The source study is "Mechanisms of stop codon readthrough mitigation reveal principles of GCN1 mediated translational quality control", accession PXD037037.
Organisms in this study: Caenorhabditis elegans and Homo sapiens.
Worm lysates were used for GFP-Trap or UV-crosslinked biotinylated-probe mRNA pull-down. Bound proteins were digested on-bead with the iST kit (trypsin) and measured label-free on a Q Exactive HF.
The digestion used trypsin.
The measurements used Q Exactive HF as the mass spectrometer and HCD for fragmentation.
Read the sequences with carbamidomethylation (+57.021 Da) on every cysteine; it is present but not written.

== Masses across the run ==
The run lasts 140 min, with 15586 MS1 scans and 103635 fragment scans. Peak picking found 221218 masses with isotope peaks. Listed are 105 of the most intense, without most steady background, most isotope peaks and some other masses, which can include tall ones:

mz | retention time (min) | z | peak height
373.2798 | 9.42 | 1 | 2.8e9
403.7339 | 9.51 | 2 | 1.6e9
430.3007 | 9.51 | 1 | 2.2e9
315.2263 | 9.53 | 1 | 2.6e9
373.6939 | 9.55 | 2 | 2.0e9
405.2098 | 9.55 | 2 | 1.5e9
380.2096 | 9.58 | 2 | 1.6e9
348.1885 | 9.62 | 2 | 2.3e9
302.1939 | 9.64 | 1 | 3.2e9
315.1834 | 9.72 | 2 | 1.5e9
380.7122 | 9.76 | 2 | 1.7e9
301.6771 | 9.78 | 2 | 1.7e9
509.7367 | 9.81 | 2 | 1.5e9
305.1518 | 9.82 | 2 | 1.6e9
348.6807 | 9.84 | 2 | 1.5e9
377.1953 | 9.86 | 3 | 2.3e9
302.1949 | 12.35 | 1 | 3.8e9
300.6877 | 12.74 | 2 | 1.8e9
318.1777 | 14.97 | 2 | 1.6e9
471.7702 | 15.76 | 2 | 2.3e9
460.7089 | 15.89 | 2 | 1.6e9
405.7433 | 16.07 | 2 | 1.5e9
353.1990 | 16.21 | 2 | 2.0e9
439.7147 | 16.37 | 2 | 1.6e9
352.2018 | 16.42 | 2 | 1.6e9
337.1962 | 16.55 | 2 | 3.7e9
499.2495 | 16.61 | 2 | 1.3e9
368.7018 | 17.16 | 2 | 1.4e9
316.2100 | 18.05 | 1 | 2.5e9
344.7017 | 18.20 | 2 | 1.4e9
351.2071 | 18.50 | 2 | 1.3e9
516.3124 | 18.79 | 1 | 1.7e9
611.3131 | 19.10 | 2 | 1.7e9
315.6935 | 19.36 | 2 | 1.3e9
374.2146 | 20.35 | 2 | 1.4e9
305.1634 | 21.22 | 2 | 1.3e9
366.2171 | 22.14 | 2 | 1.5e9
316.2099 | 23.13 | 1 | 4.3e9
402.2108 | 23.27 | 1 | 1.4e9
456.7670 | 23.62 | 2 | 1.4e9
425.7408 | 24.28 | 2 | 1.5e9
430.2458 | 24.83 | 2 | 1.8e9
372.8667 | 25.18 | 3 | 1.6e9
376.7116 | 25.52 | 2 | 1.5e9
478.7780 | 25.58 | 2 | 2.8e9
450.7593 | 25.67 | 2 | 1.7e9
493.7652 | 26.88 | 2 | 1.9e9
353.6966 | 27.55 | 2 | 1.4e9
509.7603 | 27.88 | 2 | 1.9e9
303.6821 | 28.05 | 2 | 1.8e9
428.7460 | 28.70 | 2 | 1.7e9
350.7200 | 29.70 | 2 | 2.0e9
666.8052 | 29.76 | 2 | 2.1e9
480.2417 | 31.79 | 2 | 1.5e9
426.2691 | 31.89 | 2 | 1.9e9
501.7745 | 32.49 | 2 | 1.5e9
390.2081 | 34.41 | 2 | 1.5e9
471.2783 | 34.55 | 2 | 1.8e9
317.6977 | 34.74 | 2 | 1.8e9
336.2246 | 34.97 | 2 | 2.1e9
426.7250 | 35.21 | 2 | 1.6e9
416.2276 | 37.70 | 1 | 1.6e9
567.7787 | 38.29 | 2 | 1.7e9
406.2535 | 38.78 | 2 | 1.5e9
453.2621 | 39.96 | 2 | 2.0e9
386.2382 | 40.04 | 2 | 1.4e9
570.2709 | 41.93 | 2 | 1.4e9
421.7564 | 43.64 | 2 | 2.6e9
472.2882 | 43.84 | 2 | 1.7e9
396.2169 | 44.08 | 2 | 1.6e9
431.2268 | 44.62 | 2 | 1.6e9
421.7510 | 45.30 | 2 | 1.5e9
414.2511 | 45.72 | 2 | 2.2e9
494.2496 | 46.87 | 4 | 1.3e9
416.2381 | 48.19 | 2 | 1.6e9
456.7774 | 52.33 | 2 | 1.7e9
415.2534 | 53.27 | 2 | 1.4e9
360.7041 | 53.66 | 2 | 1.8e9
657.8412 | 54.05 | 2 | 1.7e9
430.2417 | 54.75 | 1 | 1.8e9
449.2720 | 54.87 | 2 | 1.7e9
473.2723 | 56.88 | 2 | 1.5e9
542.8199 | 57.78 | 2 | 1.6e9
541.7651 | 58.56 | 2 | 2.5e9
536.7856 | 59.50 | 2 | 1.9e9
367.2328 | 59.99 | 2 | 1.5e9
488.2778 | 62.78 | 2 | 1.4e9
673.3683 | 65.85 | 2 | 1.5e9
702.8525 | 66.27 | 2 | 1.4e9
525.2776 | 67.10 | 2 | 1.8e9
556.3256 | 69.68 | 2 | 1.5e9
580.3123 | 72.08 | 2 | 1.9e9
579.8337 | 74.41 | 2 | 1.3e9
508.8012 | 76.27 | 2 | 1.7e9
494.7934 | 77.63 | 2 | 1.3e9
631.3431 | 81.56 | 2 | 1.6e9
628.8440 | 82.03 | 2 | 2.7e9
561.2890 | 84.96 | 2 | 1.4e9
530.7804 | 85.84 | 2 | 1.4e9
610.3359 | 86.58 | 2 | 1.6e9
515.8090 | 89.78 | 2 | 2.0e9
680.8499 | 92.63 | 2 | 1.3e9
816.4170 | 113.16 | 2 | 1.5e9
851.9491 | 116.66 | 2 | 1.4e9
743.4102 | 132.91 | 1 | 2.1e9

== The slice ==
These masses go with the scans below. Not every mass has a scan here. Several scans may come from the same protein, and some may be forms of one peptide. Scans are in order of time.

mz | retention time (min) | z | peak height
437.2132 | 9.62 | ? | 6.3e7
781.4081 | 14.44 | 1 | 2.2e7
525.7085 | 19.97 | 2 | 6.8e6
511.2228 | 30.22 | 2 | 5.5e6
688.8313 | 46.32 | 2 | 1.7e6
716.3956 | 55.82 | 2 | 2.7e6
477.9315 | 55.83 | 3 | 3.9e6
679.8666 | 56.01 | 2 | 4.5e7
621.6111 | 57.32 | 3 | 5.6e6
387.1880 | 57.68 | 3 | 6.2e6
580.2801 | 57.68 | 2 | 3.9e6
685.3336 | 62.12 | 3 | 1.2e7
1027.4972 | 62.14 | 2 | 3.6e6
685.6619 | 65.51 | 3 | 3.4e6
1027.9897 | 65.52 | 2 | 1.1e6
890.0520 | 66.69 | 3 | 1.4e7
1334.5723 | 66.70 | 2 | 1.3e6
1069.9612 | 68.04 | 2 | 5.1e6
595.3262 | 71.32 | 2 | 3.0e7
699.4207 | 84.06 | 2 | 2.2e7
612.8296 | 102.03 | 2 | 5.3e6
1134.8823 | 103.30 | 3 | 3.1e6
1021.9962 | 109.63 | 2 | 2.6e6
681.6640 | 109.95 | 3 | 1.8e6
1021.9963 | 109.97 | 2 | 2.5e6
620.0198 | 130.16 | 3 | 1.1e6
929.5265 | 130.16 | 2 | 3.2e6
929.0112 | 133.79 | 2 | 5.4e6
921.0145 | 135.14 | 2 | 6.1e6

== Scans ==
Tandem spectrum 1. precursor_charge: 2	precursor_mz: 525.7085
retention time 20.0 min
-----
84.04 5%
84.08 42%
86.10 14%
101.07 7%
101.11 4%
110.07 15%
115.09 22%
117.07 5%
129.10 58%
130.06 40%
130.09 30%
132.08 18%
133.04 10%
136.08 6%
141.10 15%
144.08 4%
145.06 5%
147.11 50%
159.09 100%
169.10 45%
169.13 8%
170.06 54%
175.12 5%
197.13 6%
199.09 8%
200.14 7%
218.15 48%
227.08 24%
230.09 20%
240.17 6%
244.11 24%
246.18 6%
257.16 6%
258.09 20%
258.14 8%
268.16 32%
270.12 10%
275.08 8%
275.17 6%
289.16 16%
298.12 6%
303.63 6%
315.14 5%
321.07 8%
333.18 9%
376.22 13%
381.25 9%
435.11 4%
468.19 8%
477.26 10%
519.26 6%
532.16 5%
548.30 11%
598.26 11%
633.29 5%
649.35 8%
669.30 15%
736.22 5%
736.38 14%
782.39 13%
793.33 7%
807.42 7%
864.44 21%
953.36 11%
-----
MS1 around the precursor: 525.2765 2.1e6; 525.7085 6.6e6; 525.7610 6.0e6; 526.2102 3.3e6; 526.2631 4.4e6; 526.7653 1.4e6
Putative peptide: PCCNWDAK (confidence 0.99)
What each peak is: 147.11: y1, 218.15: y2, 333.18: y3, 519.26: y4, 633.29: y5, 793.33: y6, 953.36: y7, 258.09: b2, 532.16: b4, 129.10: y1-18, 130.09: y1-17, 200.14: y2-18, 230.09: a2, 435.11: int CCN, 84.08: K-17 immonium, 101.11: K immonium, 133.04: C(cam) immonium, 159.09: W immonium

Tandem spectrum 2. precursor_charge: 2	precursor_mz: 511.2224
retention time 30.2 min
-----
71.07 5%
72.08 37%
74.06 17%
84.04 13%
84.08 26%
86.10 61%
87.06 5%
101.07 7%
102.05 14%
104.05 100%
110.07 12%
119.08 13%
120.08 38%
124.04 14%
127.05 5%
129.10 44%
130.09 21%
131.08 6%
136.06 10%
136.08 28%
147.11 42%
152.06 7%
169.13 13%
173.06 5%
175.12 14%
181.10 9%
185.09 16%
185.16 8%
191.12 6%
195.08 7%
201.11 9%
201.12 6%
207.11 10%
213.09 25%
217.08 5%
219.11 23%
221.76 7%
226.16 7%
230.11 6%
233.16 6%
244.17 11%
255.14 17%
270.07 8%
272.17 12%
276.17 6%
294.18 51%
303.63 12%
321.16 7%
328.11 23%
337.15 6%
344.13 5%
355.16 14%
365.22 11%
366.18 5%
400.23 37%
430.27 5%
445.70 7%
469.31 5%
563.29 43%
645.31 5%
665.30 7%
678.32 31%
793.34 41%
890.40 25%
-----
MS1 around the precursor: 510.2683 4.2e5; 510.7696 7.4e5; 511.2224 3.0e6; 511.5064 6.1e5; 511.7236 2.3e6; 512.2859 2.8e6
Putative peptide: MPDDYGAPR (confidence 0.99)
What each peak is: 175.12: y1, 272.17: y2, 400.23: y4, 563.29: y5, 678.32: y6, 793.34: y7, 890.40: y8, 445.70: y8^2+, 344.13: b3, 255.14: y2-17, 201.11: a2, 328.11: int PDD, 104.05: M immonium, 136.08: Y immonium

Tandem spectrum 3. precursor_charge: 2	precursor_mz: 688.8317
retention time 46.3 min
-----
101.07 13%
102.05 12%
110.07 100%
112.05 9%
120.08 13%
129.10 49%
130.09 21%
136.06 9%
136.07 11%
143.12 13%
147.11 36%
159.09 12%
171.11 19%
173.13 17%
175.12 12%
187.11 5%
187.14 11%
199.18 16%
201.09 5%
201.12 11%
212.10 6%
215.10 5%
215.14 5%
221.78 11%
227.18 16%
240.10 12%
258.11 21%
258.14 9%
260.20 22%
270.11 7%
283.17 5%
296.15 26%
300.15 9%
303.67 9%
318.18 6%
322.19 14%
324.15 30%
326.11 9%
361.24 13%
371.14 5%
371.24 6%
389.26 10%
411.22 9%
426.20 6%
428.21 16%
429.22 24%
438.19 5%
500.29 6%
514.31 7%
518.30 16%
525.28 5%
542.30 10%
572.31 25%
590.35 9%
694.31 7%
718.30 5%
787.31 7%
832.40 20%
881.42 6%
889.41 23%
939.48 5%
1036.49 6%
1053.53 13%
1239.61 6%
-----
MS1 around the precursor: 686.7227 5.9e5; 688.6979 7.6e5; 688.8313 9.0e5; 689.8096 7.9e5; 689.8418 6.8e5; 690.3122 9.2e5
Putative peptide: HWNSFDTQTLK (confidence 0.99)
What each peak is: 147.11: y1, 260.20: y2, 361.24: y3, 590.35: y5, 939.48: y8, 1053.53: y9, 1239.61: y10, 324.15: b2, 438.19: b3, 787.31: b6, 129.10: y1-18, 130.09: y1-17, 1036.49: y9-17, 296.15: a2, 101.07: Q immonium, 110.07: H immonium, 120.08: F immonium, 159.09: W immonium

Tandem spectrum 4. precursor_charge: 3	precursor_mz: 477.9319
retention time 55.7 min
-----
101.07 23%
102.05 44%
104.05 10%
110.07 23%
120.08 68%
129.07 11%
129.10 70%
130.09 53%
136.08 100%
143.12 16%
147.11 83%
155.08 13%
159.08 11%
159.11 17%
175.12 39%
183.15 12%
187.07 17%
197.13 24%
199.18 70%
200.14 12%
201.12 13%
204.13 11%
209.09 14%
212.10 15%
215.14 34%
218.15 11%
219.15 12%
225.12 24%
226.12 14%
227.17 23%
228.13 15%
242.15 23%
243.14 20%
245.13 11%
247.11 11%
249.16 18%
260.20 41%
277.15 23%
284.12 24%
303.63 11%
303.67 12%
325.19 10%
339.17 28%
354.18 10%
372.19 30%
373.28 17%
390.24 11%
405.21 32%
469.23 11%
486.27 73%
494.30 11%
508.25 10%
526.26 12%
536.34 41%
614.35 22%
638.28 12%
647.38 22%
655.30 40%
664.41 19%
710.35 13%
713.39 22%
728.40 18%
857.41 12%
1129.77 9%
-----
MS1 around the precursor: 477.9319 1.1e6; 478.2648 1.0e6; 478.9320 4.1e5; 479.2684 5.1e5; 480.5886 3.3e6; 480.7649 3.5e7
Putative peptide: NKEPGEIQYLIK (confidence 0.99)
What each peak is: 147.11: y1, 260.20: y2, 373.28: y3, 536.34: y4, 664.41: y5, 243.14: b2, 372.19: b3, 526.26: b5, 655.30: b6, 129.10: y1-18, 130.09: y1-17, 647.38: y5-17, 226.12: b2-17, 354.18: b3-18, 508.25: b5-18, 638.28: b6-17, 284.12: int EPG, 390.24: int YLI, 405.21: int IQY, 101.07: Q immonium, 102.05: E immonium, 136.08: Y immonium

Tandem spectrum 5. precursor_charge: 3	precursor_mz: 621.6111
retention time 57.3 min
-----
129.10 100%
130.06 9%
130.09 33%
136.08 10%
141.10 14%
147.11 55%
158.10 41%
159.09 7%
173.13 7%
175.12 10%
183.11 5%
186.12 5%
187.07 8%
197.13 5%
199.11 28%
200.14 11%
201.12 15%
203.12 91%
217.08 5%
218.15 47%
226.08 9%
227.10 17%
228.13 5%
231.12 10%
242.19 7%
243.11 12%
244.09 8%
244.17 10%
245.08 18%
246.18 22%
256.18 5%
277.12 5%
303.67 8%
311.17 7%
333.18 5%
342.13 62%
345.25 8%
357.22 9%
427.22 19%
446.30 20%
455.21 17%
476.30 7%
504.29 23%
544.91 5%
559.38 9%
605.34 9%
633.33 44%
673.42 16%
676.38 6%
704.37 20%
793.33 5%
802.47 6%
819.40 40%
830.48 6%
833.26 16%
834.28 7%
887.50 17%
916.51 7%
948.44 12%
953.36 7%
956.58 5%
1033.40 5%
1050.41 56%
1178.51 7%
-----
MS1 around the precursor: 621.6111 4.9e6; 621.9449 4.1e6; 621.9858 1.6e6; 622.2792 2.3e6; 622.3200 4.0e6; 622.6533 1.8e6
Compared with scan 1, the neutral mass is about 812.41 Da heavier. Shared peaks include that scan's y1, y2, y3, y6 and y7.
Putative peptide: MVPEDIKPCCNWDAK (confidence 0.99)
What each peak is: 147.11: y1, 218.15: y2, 333.18: y3, 793.33: y6, 953.36: y7, 1050.41: y8, 1178.51: y9, 544.91: y13^3+, 231.12: b2, 129.10: y1-18, 130.09: y1-17, 200.14: y2-18, 201.12: y2-17, 203.12: a2, 342.13: int PED, 455.21: int PEDI, 159.09: W immonium

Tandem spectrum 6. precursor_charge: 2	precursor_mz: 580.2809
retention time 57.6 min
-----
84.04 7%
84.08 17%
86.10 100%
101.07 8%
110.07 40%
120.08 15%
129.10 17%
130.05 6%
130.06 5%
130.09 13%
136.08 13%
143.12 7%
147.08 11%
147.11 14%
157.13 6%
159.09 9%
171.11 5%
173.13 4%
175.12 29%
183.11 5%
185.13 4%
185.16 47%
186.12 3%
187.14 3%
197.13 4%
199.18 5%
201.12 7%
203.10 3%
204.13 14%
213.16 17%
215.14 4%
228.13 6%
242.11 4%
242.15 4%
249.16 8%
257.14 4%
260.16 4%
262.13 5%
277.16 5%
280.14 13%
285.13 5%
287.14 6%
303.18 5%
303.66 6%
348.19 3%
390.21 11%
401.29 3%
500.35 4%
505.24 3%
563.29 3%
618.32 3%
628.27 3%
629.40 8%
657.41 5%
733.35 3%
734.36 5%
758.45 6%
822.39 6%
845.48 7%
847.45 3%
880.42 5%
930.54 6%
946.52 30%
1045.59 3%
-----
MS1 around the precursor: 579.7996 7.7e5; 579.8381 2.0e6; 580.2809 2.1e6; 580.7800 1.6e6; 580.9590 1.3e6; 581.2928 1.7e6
Putative peptide: AAHFDIDWGK (confidence 0.99)
What each peak is: 147.11: y1, 204.13: y2, 390.21: y3, 505.24: y4, 618.32: y5, 733.35: y6, 880.42: y7, 280.14: b3, 129.10: y1-18, 130.09: y1-17, 186.12: y2-18, 262.13: b3-18, 84.08: K-17 immonium, 86.10: L/I immonium, 110.07: H immonium, 120.08: F immonium, 159.09: W immonium

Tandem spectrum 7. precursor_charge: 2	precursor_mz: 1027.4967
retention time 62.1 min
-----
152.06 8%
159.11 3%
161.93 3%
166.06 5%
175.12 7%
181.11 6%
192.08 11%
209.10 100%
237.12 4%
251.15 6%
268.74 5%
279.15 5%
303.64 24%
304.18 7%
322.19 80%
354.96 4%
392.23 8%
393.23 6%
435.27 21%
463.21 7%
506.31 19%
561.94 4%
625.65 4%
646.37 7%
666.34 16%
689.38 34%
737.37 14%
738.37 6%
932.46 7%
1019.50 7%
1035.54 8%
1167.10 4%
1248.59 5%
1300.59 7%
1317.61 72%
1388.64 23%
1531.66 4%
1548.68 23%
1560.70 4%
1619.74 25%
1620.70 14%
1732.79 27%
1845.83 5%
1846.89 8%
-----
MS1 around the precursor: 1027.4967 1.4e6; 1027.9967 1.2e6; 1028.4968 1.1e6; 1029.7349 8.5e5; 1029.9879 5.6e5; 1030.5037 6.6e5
Putative peptide: AHILACAPSNSGADLLCQR (confidence 0.99)
What each peak is: 175.12: y1, 463.21: y3, 689.38: y5, 932.46: y8, 1019.50: y9, 1317.61: y12, 1388.64: y13, 1548.68: y14, 1619.74: y15, 1732.79: y16, 209.10: b2, 322.19: b3, 435.27: b4, 506.31: b5, 666.34: b6, 737.37: b7, 1300.59: y12-17, 1531.66: y14-17, 304.18: b3-18, 181.11: a2, 251.15: int HI

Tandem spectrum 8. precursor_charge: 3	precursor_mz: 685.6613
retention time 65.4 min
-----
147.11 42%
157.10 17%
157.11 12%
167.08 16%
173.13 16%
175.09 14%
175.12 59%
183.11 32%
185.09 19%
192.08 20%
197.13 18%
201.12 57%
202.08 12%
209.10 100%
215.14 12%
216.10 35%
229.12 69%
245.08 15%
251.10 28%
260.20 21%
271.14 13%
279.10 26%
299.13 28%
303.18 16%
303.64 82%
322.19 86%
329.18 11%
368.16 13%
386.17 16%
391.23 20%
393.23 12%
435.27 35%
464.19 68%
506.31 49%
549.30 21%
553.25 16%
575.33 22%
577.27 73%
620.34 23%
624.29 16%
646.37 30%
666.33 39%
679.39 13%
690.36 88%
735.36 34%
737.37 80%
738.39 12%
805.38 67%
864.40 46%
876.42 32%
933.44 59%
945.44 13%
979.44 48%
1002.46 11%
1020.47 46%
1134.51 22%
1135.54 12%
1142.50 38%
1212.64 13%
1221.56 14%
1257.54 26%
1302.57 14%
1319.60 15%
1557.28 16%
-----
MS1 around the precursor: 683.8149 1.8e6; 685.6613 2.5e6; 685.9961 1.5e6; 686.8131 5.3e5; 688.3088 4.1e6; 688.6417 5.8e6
Against scan 7, the neutral mass is about 0.98 Da heavier. Recurring here: that scan's b2, b3, b4, b5, b6, b7 and y1. Shifted by that mass: scan 7's y3 to 464.19, y5 to 690.36, y8 to 933.44, y9 to 1020.47.
Putative peptide: AHILACAPSNSGADLLCQ(+0.98)R (confidence 0.99)
What each peak is: 175.12: y1, 464.19: y3, 577.27: y4, 690.36: y5, 805.38: y6, 876.42: y7, 933.44: y8, 1020.47: y9, 1134.51: y10, 1221.56: y11, 209.10: b2, 322.19: b3, 435.27: b4, 506.31: b5, 666.33: b6, 737.37: b7, 157.11: y1-18, 1002.46: y9-18, 553.25: b11-17^2+, 157.10: int PS-28, 167.08: int PS-18, 185.09: int PS, 201.12: int DL-28, 202.08: int SN, 216.10: int SGA, 229.12: int DL, 299.13: int PSN, 386.17: int PSNS

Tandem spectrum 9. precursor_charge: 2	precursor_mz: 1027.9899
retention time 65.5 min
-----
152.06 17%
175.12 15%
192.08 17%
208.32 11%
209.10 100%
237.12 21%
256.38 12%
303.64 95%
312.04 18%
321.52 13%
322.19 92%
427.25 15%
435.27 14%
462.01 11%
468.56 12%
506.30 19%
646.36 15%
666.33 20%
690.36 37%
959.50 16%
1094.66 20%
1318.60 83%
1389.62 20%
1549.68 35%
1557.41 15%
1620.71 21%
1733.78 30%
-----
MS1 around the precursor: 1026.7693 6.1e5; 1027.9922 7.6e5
Same neutral mass as scan 8, at another charge and at about the same time. Recurring here: scan 8's b2, b3, b4, b5, b6, y1 and y5.
Putative peptide: AHILACAPSNSGADLLCQ(+0.98)R (confidence 0.85); something else (confidence 0.15)
What each peak is: 175.12: y1, 690.36: y5, 1318.60: y12, 1389.62: y13, 1549.68: y14, 1620.71: y15, 1733.78: y16, 209.10: b2, 322.19: b3, 435.27: b4, 506.30: b5, 666.33: b6

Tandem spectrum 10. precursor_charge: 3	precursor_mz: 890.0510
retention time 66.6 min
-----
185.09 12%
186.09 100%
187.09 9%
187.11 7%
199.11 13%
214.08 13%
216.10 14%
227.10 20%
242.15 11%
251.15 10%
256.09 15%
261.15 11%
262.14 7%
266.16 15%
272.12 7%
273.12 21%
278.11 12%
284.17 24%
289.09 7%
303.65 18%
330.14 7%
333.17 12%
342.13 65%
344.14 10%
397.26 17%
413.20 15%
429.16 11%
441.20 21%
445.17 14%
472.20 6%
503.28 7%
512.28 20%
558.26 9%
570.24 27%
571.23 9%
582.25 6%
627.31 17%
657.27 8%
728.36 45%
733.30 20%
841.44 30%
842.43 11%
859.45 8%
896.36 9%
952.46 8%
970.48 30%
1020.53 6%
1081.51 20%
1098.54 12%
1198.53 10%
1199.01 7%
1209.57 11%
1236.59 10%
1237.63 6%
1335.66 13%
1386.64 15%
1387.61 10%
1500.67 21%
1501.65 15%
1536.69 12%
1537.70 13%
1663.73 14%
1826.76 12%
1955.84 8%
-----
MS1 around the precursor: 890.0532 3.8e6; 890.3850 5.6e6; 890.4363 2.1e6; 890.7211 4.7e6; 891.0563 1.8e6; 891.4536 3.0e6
Putative peptide: NASPEDVEYYNCQQELTDDLHK (confidence 0.99)
What each peak is: 284.17: y2, 397.26: y3, 512.28: y4, 627.31: y5, 728.36: y6, 841.44: y7, 970.48: y8, 1098.54: y9, 1386.64: y11, 1500.67: y12, 1663.73: y13, 1955.84: y15, 1198.53: y19^2+, 186.09: b2, 273.12: b3, 266.16: y2-18, 952.46: y8-18, 1081.51: y9-17, 1209.57: y10-17, 256.09: b3-17, 185.09: int SP, 199.11: int PE-28, 227.10: int PE, 251.15: int LH, 278.11: int YN, 289.09: int CQ, 342.13: int PED, 344.14: int EDV, 429.16: int SPED, 441.20: int PEDV, 570.24: int PEDVE, 733.30: int PEDVEY, 187.09: b2 M+1

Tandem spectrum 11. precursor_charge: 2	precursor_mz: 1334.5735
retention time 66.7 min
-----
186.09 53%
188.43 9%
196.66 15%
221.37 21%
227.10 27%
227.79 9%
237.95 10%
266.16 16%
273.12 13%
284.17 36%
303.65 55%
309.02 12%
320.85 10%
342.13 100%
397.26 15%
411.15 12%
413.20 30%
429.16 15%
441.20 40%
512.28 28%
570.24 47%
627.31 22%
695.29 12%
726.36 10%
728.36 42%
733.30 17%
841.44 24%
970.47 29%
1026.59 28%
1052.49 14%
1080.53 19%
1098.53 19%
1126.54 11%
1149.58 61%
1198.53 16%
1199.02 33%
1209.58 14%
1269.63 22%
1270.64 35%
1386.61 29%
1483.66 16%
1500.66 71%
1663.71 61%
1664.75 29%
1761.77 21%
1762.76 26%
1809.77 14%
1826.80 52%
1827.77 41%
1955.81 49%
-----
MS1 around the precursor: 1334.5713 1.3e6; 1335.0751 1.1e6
The same neutral mass as scan 10, in a different charge state and at about the same time. The peaks in common include that scan's y7, y8, y9, y11, y12, y13, y15 and y19^2+.
Putative peptide: NASPEDVEYYNCQQELTDDLHK (confidence 0.99)
What each peak is: 284.17: y2, 397.26: y3, 512.28: y4, 627.31: y5, 728.36: y6, 841.44: y7, 970.47: y8, 1098.53: y9, 1386.61: y11, 1500.66: y12, 1663.71: y13, 1826.80: y14, 1955.81: y15, 1198.53: y19^2+, 186.09: b2, 273.12: b3, 266.16: y2-18, 1080.53: y9-18, 1209.58: y10-17, 1483.66: y12-17, 1809.77: y14-17, 695.29: b7-18, 227.10: int PE, 342.13: int PED, 429.16: int SPED, 441.20: int PEDV, 570.24: int PEDVE, 733.30: int PEDVEY, 1199.02: y19^2+ M+1

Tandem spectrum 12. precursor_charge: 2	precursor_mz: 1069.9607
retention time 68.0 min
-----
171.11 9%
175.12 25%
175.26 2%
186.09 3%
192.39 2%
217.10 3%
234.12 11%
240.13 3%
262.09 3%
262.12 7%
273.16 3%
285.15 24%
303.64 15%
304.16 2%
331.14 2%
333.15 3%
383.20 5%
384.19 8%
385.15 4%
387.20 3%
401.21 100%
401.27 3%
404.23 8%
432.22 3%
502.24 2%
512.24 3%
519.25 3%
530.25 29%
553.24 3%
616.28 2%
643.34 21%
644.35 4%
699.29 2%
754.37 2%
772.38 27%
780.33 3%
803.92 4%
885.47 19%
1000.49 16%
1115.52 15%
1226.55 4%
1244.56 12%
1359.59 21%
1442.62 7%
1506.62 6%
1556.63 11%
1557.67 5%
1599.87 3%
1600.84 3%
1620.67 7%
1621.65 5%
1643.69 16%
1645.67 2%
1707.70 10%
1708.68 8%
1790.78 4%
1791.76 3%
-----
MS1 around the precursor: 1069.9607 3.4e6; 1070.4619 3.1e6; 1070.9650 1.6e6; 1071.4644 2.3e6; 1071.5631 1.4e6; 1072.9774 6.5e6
Putative peptide: VANFSNM(+15.99)DEDDIELEPER (confidence 0.99)
What each peak is: 175.12: y1, 304.16: y2, 401.21: y3, 530.25: y4, 643.34: y5, 772.38: y6, 885.47: y7, 1000.49: y8, 1115.52: y9, 1244.56: y10, 1359.59: y11, 1506.62: y12, 1620.67: y13, 1707.70: y14, 171.11: b2, 285.15: b3, 432.22: b4, 519.25: b5, 780.33: b7, 383.20: y3-18, 384.19: y3-17, 512.24: y4-18, 754.37: y6-18, 1226.55: y10-18, 1442.62: y12-64, 1643.69: y14-64, 404.23: a4, 186.09: int AN, 234.12: int NF-28, 262.09: int NM(+15.99), 262.12: int NF, 333.15: int ANF

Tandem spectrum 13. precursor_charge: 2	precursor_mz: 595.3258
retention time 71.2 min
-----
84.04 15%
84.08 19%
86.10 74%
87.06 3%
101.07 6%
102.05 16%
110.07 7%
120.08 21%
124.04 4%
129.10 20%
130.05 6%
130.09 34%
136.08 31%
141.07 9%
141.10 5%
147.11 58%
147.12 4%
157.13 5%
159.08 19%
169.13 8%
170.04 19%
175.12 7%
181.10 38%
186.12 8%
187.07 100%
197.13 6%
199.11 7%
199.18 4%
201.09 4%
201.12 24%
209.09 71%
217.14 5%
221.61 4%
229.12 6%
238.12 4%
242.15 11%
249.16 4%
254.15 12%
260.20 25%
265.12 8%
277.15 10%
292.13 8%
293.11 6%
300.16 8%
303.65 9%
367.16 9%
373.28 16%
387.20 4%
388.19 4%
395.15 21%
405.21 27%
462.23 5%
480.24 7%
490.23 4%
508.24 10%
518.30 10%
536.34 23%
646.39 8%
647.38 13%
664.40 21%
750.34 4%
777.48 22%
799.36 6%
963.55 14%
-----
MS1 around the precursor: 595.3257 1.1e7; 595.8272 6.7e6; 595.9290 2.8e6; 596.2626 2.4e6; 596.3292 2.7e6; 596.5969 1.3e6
Compared with scan 4, the neutral mass is about 242.14 Da lighter. Shared peaks include scan 4's y1, y2, y3, y4 and y5.
Putative peptide: EPGEIQYLIK (confidence 0.99)
What each peak is: 147.11: y1, 260.20: y2, 373.28: y3, 536.34: y4, 664.40: y5, 777.48: y6, 963.55: y8, 129.10: y1-18, 130.09: y1-17, 647.38: y5-17, 209.09: b2-18, 395.15: b4-18, 508.24: b5-18, 799.36: b7-18, 102.05: a1, 199.11: a2, 159.08: int GE-28, 187.07: int GE, 242.15: int IQ, 249.16: int YL-28, 277.15: int YL, 292.13: int QY, 300.16: int GEI, 405.21: int IQY, 518.30: int IQYL, 84.04: E-18 immonium, 84.08: K-17 immonium, 86.10: L/I immonium, 101.07: Q immonium, 136.08: Y immonium

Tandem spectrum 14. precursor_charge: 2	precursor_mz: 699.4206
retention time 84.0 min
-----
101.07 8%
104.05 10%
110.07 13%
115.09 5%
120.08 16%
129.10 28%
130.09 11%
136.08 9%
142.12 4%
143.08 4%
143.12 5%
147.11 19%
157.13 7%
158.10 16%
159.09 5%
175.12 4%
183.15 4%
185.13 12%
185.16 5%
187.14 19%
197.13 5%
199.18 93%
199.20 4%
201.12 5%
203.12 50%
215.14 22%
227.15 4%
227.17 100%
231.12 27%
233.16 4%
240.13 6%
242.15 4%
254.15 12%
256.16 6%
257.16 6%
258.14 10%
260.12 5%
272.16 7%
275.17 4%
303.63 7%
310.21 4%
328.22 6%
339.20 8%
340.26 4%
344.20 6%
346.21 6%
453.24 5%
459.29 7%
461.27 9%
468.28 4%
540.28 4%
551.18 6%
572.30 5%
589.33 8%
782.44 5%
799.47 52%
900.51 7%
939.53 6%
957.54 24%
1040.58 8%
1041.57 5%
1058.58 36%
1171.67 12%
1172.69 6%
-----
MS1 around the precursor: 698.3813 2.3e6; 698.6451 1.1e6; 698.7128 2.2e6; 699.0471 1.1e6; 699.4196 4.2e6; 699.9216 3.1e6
Putative peptide: LLITGTPLQNSLK (confidence 0.99)
What each peak is: 147.11: y1, 461.27: y4, 589.33: y5, 799.47: y7, 900.51: y8, 957.54: y9, 1058.58: y10, 1171.67: y11, 227.17: b2, 340.26: b3, 129.10: y1-18, 130.09: y1-17, 572.30: y5-17, 782.44: y7-17, 939.53: y9-18, 1040.58: y10-18, 199.18: a2, 187.14: int IT-28, 197.13: int IT-18, 201.12: int SL, 215.14: int IT, 242.15: int LQ, 254.15: int ITG-18, 260.12: int TGT, 272.16: int ITG, 310.21: int LIT-18, 328.22: int LIT, 339.20: int PLQ, 453.24: int PLQN, 540.28: int PLQNS, 101.07: Q immonium

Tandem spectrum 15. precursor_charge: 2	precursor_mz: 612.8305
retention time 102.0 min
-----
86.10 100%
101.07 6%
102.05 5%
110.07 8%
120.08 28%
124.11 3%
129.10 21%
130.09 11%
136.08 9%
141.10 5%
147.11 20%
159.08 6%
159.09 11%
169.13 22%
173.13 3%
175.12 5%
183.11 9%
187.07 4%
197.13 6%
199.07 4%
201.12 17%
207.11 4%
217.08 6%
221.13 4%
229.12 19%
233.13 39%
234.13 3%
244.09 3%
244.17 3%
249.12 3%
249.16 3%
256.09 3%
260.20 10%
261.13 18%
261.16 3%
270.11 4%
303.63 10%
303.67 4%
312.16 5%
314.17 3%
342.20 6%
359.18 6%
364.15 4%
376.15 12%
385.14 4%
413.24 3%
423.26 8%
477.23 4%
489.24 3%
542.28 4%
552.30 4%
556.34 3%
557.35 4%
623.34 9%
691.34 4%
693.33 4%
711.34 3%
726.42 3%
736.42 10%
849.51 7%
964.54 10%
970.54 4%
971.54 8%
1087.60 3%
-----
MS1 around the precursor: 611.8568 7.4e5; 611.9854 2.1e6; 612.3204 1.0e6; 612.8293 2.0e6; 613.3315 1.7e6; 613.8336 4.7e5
Putative peptide: M(+15.99)LDILAEYLK (confidence 0.99)
What each peak is: 147.11: y1, 260.20: y2, 423.26: y3, 552.30: y4, 623.34: y5, 736.42: y6, 849.51: y7, 964.54: y8, 261.13: b2, 376.15: b3, 489.24: b4, 129.10: y1-18, 130.09: y1-17, 197.13: b2-64, 312.16: b3-64, 233.13: a2, 201.12: int LD-28, 229.12: int LD, 314.17: int LAE, 342.20: int LDI, 364.15: int AEY, 413.24: int DILA, 477.23: int LAEY, 86.10: L/I immonium, 102.05: E immonium, 136.08: Y immonium

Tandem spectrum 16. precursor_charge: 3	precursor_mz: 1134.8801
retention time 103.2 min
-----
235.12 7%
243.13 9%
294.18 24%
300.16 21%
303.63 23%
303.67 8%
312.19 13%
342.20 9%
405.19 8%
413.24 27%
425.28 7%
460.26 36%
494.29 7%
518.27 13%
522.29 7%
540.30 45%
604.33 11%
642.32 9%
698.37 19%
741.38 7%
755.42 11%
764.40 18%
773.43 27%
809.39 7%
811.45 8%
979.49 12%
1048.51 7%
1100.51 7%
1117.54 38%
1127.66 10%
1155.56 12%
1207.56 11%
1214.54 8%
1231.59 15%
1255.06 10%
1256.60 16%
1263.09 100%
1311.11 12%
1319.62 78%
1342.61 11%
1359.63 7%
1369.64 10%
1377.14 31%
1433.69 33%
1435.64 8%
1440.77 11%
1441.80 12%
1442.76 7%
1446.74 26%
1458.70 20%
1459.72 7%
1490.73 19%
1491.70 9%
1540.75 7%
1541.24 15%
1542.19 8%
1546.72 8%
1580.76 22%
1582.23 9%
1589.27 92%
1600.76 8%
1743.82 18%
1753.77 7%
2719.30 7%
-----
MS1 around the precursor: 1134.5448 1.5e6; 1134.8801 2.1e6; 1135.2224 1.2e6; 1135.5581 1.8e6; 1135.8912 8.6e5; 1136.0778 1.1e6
Putative peptide: SHPTILDIPNQLYYEGELQACADVVDRER at M+1 (confidence 0.90)
What each peak is: 460.26: y3, 773.43: y6, 809.39: y14^2+, 1214.54: y20^2+, 1263.09: y21^2+, 1319.62: y22^2+, 1377.14: y23^2+, 1433.69: y24^2+, 1540.75: y26^2+, 1589.27: y27^2+, 764.40: b7, 755.42: y6-18, 1600.76: y14-17, 1311.11: y22-17^2+, 1580.76: y27-17^2+, 405.19: b4-18, 518.27: b5-18, 1541.24: b27-17^2+, 235.12: int HP, 243.13: int EL, 294.18: int PTI-18, 300.16: int GEL, 312.19: int PTI, 342.20: int ILD, 425.28: int PTIL, 540.30: int PTILD

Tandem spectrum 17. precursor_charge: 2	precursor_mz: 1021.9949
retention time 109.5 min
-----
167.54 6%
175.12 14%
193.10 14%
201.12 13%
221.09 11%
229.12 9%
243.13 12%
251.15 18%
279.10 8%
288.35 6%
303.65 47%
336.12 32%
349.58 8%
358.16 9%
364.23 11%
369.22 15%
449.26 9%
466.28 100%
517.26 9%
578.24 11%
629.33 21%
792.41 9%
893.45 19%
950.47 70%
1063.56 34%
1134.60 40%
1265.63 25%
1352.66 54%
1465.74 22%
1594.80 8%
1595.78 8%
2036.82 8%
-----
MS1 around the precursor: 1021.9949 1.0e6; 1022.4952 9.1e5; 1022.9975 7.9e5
Putative peptide: GYDLELSMALGTYYPPPR (confidence 0.99)
What each peak is: 175.12: y1, 369.22: y3, 466.28: y4, 629.33: y5, 792.41: y6, 893.45: y7, 950.47: y8, 1063.56: y9, 1134.60: y10, 1265.63: y11, 1352.66: y12, 1465.74: y13, 1594.80: y14, 221.09: b2, 336.12: b3, 578.24: b5, 449.26: y4-17, 193.10: a2, 201.12: int LS, 229.12: int DL, 243.13: int LE, 279.10: int YD, 358.16: int DLE

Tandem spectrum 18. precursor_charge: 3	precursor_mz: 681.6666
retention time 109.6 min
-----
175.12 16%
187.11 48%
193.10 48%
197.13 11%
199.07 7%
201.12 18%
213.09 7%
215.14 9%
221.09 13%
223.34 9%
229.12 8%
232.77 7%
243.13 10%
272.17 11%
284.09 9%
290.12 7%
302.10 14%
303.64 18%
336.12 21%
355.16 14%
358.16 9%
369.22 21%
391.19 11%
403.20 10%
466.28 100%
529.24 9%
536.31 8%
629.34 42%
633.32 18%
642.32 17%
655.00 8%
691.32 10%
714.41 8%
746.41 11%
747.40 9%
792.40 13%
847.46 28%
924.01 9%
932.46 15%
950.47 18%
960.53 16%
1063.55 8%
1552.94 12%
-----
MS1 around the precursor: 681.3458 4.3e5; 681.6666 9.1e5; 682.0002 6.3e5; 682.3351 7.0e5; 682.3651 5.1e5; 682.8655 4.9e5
Same neutral mass as scan 17, at another charge and at about the same time. The peaks in common include scan 17's b3, y1, y3, y4, y5, y6, y8 and y9.
Putative peptide: GYDLELSMALGTYYPPPR (confidence 0.99)
What each peak is: 175.12: y1, 272.17: y2, 369.22: y3, 466.28: y4, 629.34: y5, 792.40: y6, 950.47: y8, 1063.55: y9, 633.32: y11^2+, 221.09: b2, 336.12: b3, 691.32: b6, 932.46: y8-18, 193.10: a2, 201.12: int LS, 215.14: int LE-28, 229.12: int DL, 243.13: int LE, 290.12: int SMA, 358.16: int DLE, 403.20: int LSMA

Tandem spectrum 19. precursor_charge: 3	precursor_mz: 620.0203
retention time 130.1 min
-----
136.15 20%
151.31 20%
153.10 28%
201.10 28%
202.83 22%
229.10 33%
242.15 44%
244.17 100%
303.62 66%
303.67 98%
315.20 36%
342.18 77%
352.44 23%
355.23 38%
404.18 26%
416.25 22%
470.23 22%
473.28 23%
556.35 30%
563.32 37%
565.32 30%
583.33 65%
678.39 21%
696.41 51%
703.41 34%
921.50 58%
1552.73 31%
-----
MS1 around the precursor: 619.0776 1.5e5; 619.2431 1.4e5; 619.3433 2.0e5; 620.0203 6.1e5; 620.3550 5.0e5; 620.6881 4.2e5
Putative peptide: QLLPMLLQGTSIFTAPK (confidence 0.99)
What each peak is: 244.17: y2, 315.20: y3, 416.25: y4, 563.32: y5, 921.50: y9, 242.15: b2, 355.23: b3, 583.33: b5, 696.41: b6, 565.32: b5-18, 678.39: b6-18, 201.10: int PM-28, 229.10: int PM, 342.18: int LPM

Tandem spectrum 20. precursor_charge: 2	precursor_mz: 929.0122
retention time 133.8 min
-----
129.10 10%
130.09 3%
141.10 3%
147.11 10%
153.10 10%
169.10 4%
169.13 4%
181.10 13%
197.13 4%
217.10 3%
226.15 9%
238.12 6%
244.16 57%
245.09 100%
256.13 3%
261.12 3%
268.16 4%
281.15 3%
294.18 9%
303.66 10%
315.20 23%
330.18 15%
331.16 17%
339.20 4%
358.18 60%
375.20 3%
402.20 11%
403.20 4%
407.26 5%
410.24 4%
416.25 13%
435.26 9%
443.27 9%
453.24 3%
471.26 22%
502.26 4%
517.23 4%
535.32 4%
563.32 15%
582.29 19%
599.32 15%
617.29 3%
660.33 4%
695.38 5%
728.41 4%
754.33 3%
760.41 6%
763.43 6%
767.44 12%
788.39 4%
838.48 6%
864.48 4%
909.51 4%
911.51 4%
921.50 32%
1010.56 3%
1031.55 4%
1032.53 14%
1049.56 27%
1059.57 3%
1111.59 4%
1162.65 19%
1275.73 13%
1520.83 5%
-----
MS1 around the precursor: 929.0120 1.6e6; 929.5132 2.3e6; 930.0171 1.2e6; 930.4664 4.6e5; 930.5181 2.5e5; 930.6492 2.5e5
Against scan 19, this peptide measures about 1.03 Da lighter. Recurring here: scan 19's y2, y3, y4, y5 and y9. Moved by the same mass: scan 19's b5 to 582.29, b6 to 695.38.
Putative peptide: (-17.03)-QLLPM(+15.99)LLQGTSIFTAPK (confidence 0.99)
What each peak is: 147.11: y1, 244.16: y2, 315.20: y3, 416.25: y4, 563.32: y5, 763.43: y7, 864.48: y8, 921.50: y9, 1049.56: y10, 1162.65: y11, 1275.73: y12, 760.41: y14^2+, 435.26: b4, 582.29: b5, 695.38: b6, 129.10: y1-18, 130.09: y1-17, 226.15: y2-18, 1031.55: y10-18, 1032.53: y10-17, 197.13: a2, 407.26: a4, 358.18: int LPM(+15.99), 471.26: int LLPM(+15.99), 502.26: int M(+15.99)LLQ, 599.32: int PM(+15.99)LLQ

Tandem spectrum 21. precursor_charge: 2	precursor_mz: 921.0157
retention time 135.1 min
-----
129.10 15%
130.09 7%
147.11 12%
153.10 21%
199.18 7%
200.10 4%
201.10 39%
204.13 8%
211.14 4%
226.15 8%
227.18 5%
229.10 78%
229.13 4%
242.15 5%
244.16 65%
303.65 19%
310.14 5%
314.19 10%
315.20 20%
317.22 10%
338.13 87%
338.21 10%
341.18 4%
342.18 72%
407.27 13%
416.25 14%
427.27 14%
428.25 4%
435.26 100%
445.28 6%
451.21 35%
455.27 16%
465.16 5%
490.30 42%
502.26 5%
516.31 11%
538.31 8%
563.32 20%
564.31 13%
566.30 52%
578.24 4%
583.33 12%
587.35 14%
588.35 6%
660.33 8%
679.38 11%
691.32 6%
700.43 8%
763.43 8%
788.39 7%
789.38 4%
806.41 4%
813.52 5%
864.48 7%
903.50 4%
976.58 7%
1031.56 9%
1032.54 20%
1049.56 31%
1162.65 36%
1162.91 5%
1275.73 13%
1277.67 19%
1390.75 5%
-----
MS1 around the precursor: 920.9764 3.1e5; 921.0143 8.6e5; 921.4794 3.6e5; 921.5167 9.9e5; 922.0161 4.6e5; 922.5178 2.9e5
Relative to scan 20, the neutral mass is about 15.99 Da lighter. The peaks in common include that scan's y3, y4, y5, y7, y8, y10, y11 and y12. Moved by the same mass: that scan's b5 to 566.30, b6 to 679.38.
Putative peptide: (-17.03)-QLLPMLLQGTSIFTAPK (confidence 0.99)
What each peak is: 147.11: y1, 244.16: y2, 315.20: y3, 416.25: y4, 563.32: y5, 763.43: y7, 864.48: y8, 1049.56: y10, 1162.65: y11, 1275.73: y12, 338.21: b3, 435.26: b4, 566.30: b5, 679.38: b6, 129.10: y1-18, 130.09: y1-17, 226.15: y2-18, 1031.56: y10-18, 1032.54: y10-17, 903.50: b8-17, 407.27: a4, 538.31: a5, 342.18: int LPM, 455.27: int LLPM, 583.33: int PMLLQ

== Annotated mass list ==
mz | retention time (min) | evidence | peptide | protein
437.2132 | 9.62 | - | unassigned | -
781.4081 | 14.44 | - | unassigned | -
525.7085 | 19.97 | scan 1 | PCCNWDAK | MOV10
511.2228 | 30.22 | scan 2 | MPDDYGAPR | FCF1
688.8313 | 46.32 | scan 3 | HWNSFDTQTLK | NCR3LG1
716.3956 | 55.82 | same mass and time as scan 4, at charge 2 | NKEPGEIQYLIK | CHD1
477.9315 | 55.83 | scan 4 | NKEPGEIQYLIK | CHD1
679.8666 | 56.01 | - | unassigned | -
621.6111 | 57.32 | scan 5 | MVPEDIKPCCNWDAK | MOV10
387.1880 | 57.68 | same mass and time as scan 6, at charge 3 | AAHFDIDWGK | CHD1
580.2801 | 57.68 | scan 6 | AAHFDIDWGK | CHD1
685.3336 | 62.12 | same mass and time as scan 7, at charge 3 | AHILACAPSNSGADLLCQR | MOV10
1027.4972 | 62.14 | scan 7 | AHILACAPSNSGADLLCQR | MOV10
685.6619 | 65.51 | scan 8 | AHILACAPSNSGADLLCQ(+0.98)R | MOV10
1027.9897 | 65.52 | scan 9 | AHILACAPSNSGADLLCQ(+0.98)R | MOV10
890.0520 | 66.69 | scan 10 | NASPEDVEYYNCQQELTDDLHK | CHD1
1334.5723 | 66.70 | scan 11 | NASPEDVEYYNCQQELTDDLHK | CHD1
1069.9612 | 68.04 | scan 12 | VANFSNM(+15.99)DEDDIELEPER | CHD1
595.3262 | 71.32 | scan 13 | EPGEIQYLIK | CHD1
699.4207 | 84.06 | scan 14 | LLITGTPLQNSLK | CHD1 (or a close relative)
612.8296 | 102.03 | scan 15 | M(+15.99)LDILAEYLK | CHD1
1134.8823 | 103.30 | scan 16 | SHPTILDIPNQLYYEGELQACADVVDRER at M+1 | MOV10
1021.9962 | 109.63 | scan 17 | GYDLELSMALGTYYPPPR | MOV10
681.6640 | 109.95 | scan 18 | GYDLELSMALGTYYPPPR | MOV10
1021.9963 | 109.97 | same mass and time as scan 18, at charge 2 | GYDLELSMALGTYYPPPR | MOV10
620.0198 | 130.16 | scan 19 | QLLPMLLQGTSIFTAPK | MOV10
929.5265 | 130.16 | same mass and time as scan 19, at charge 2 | QLLPMLLQGTSIFTAPK | MOV10
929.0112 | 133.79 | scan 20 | (-17.03)-QLLPM(+15.99)LLQGTSIFTAPK | MOV10
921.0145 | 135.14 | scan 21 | (-17.03)-QLLPMLLQGTSIFTAPK | MOV10

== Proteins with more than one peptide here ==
- Scans 1, 5, 7, 8, 9, 16, 17, 18, 19, 20 and 21: 6 peptides of Helicase MOV-10 (MOV10, Q9HCE1, Homo sapiens). These scans cover residues 282-299, 302-318, 548-566, 587-601 and 734-762 of its 1003 residues.
- Scans 4, 6, 10, 11, 12, 13, 14 and 15: 7 peptides of Chromodomain-helicase-DNA-binding protein 1 (CHD1, O14646, Homo sapiens). These scans cover residues 310-321, 365-386, 639-651, 816-825, 1021-1038 and 1246-1255 of its 1710 residues. 1 of the peptides could also come from a close relative.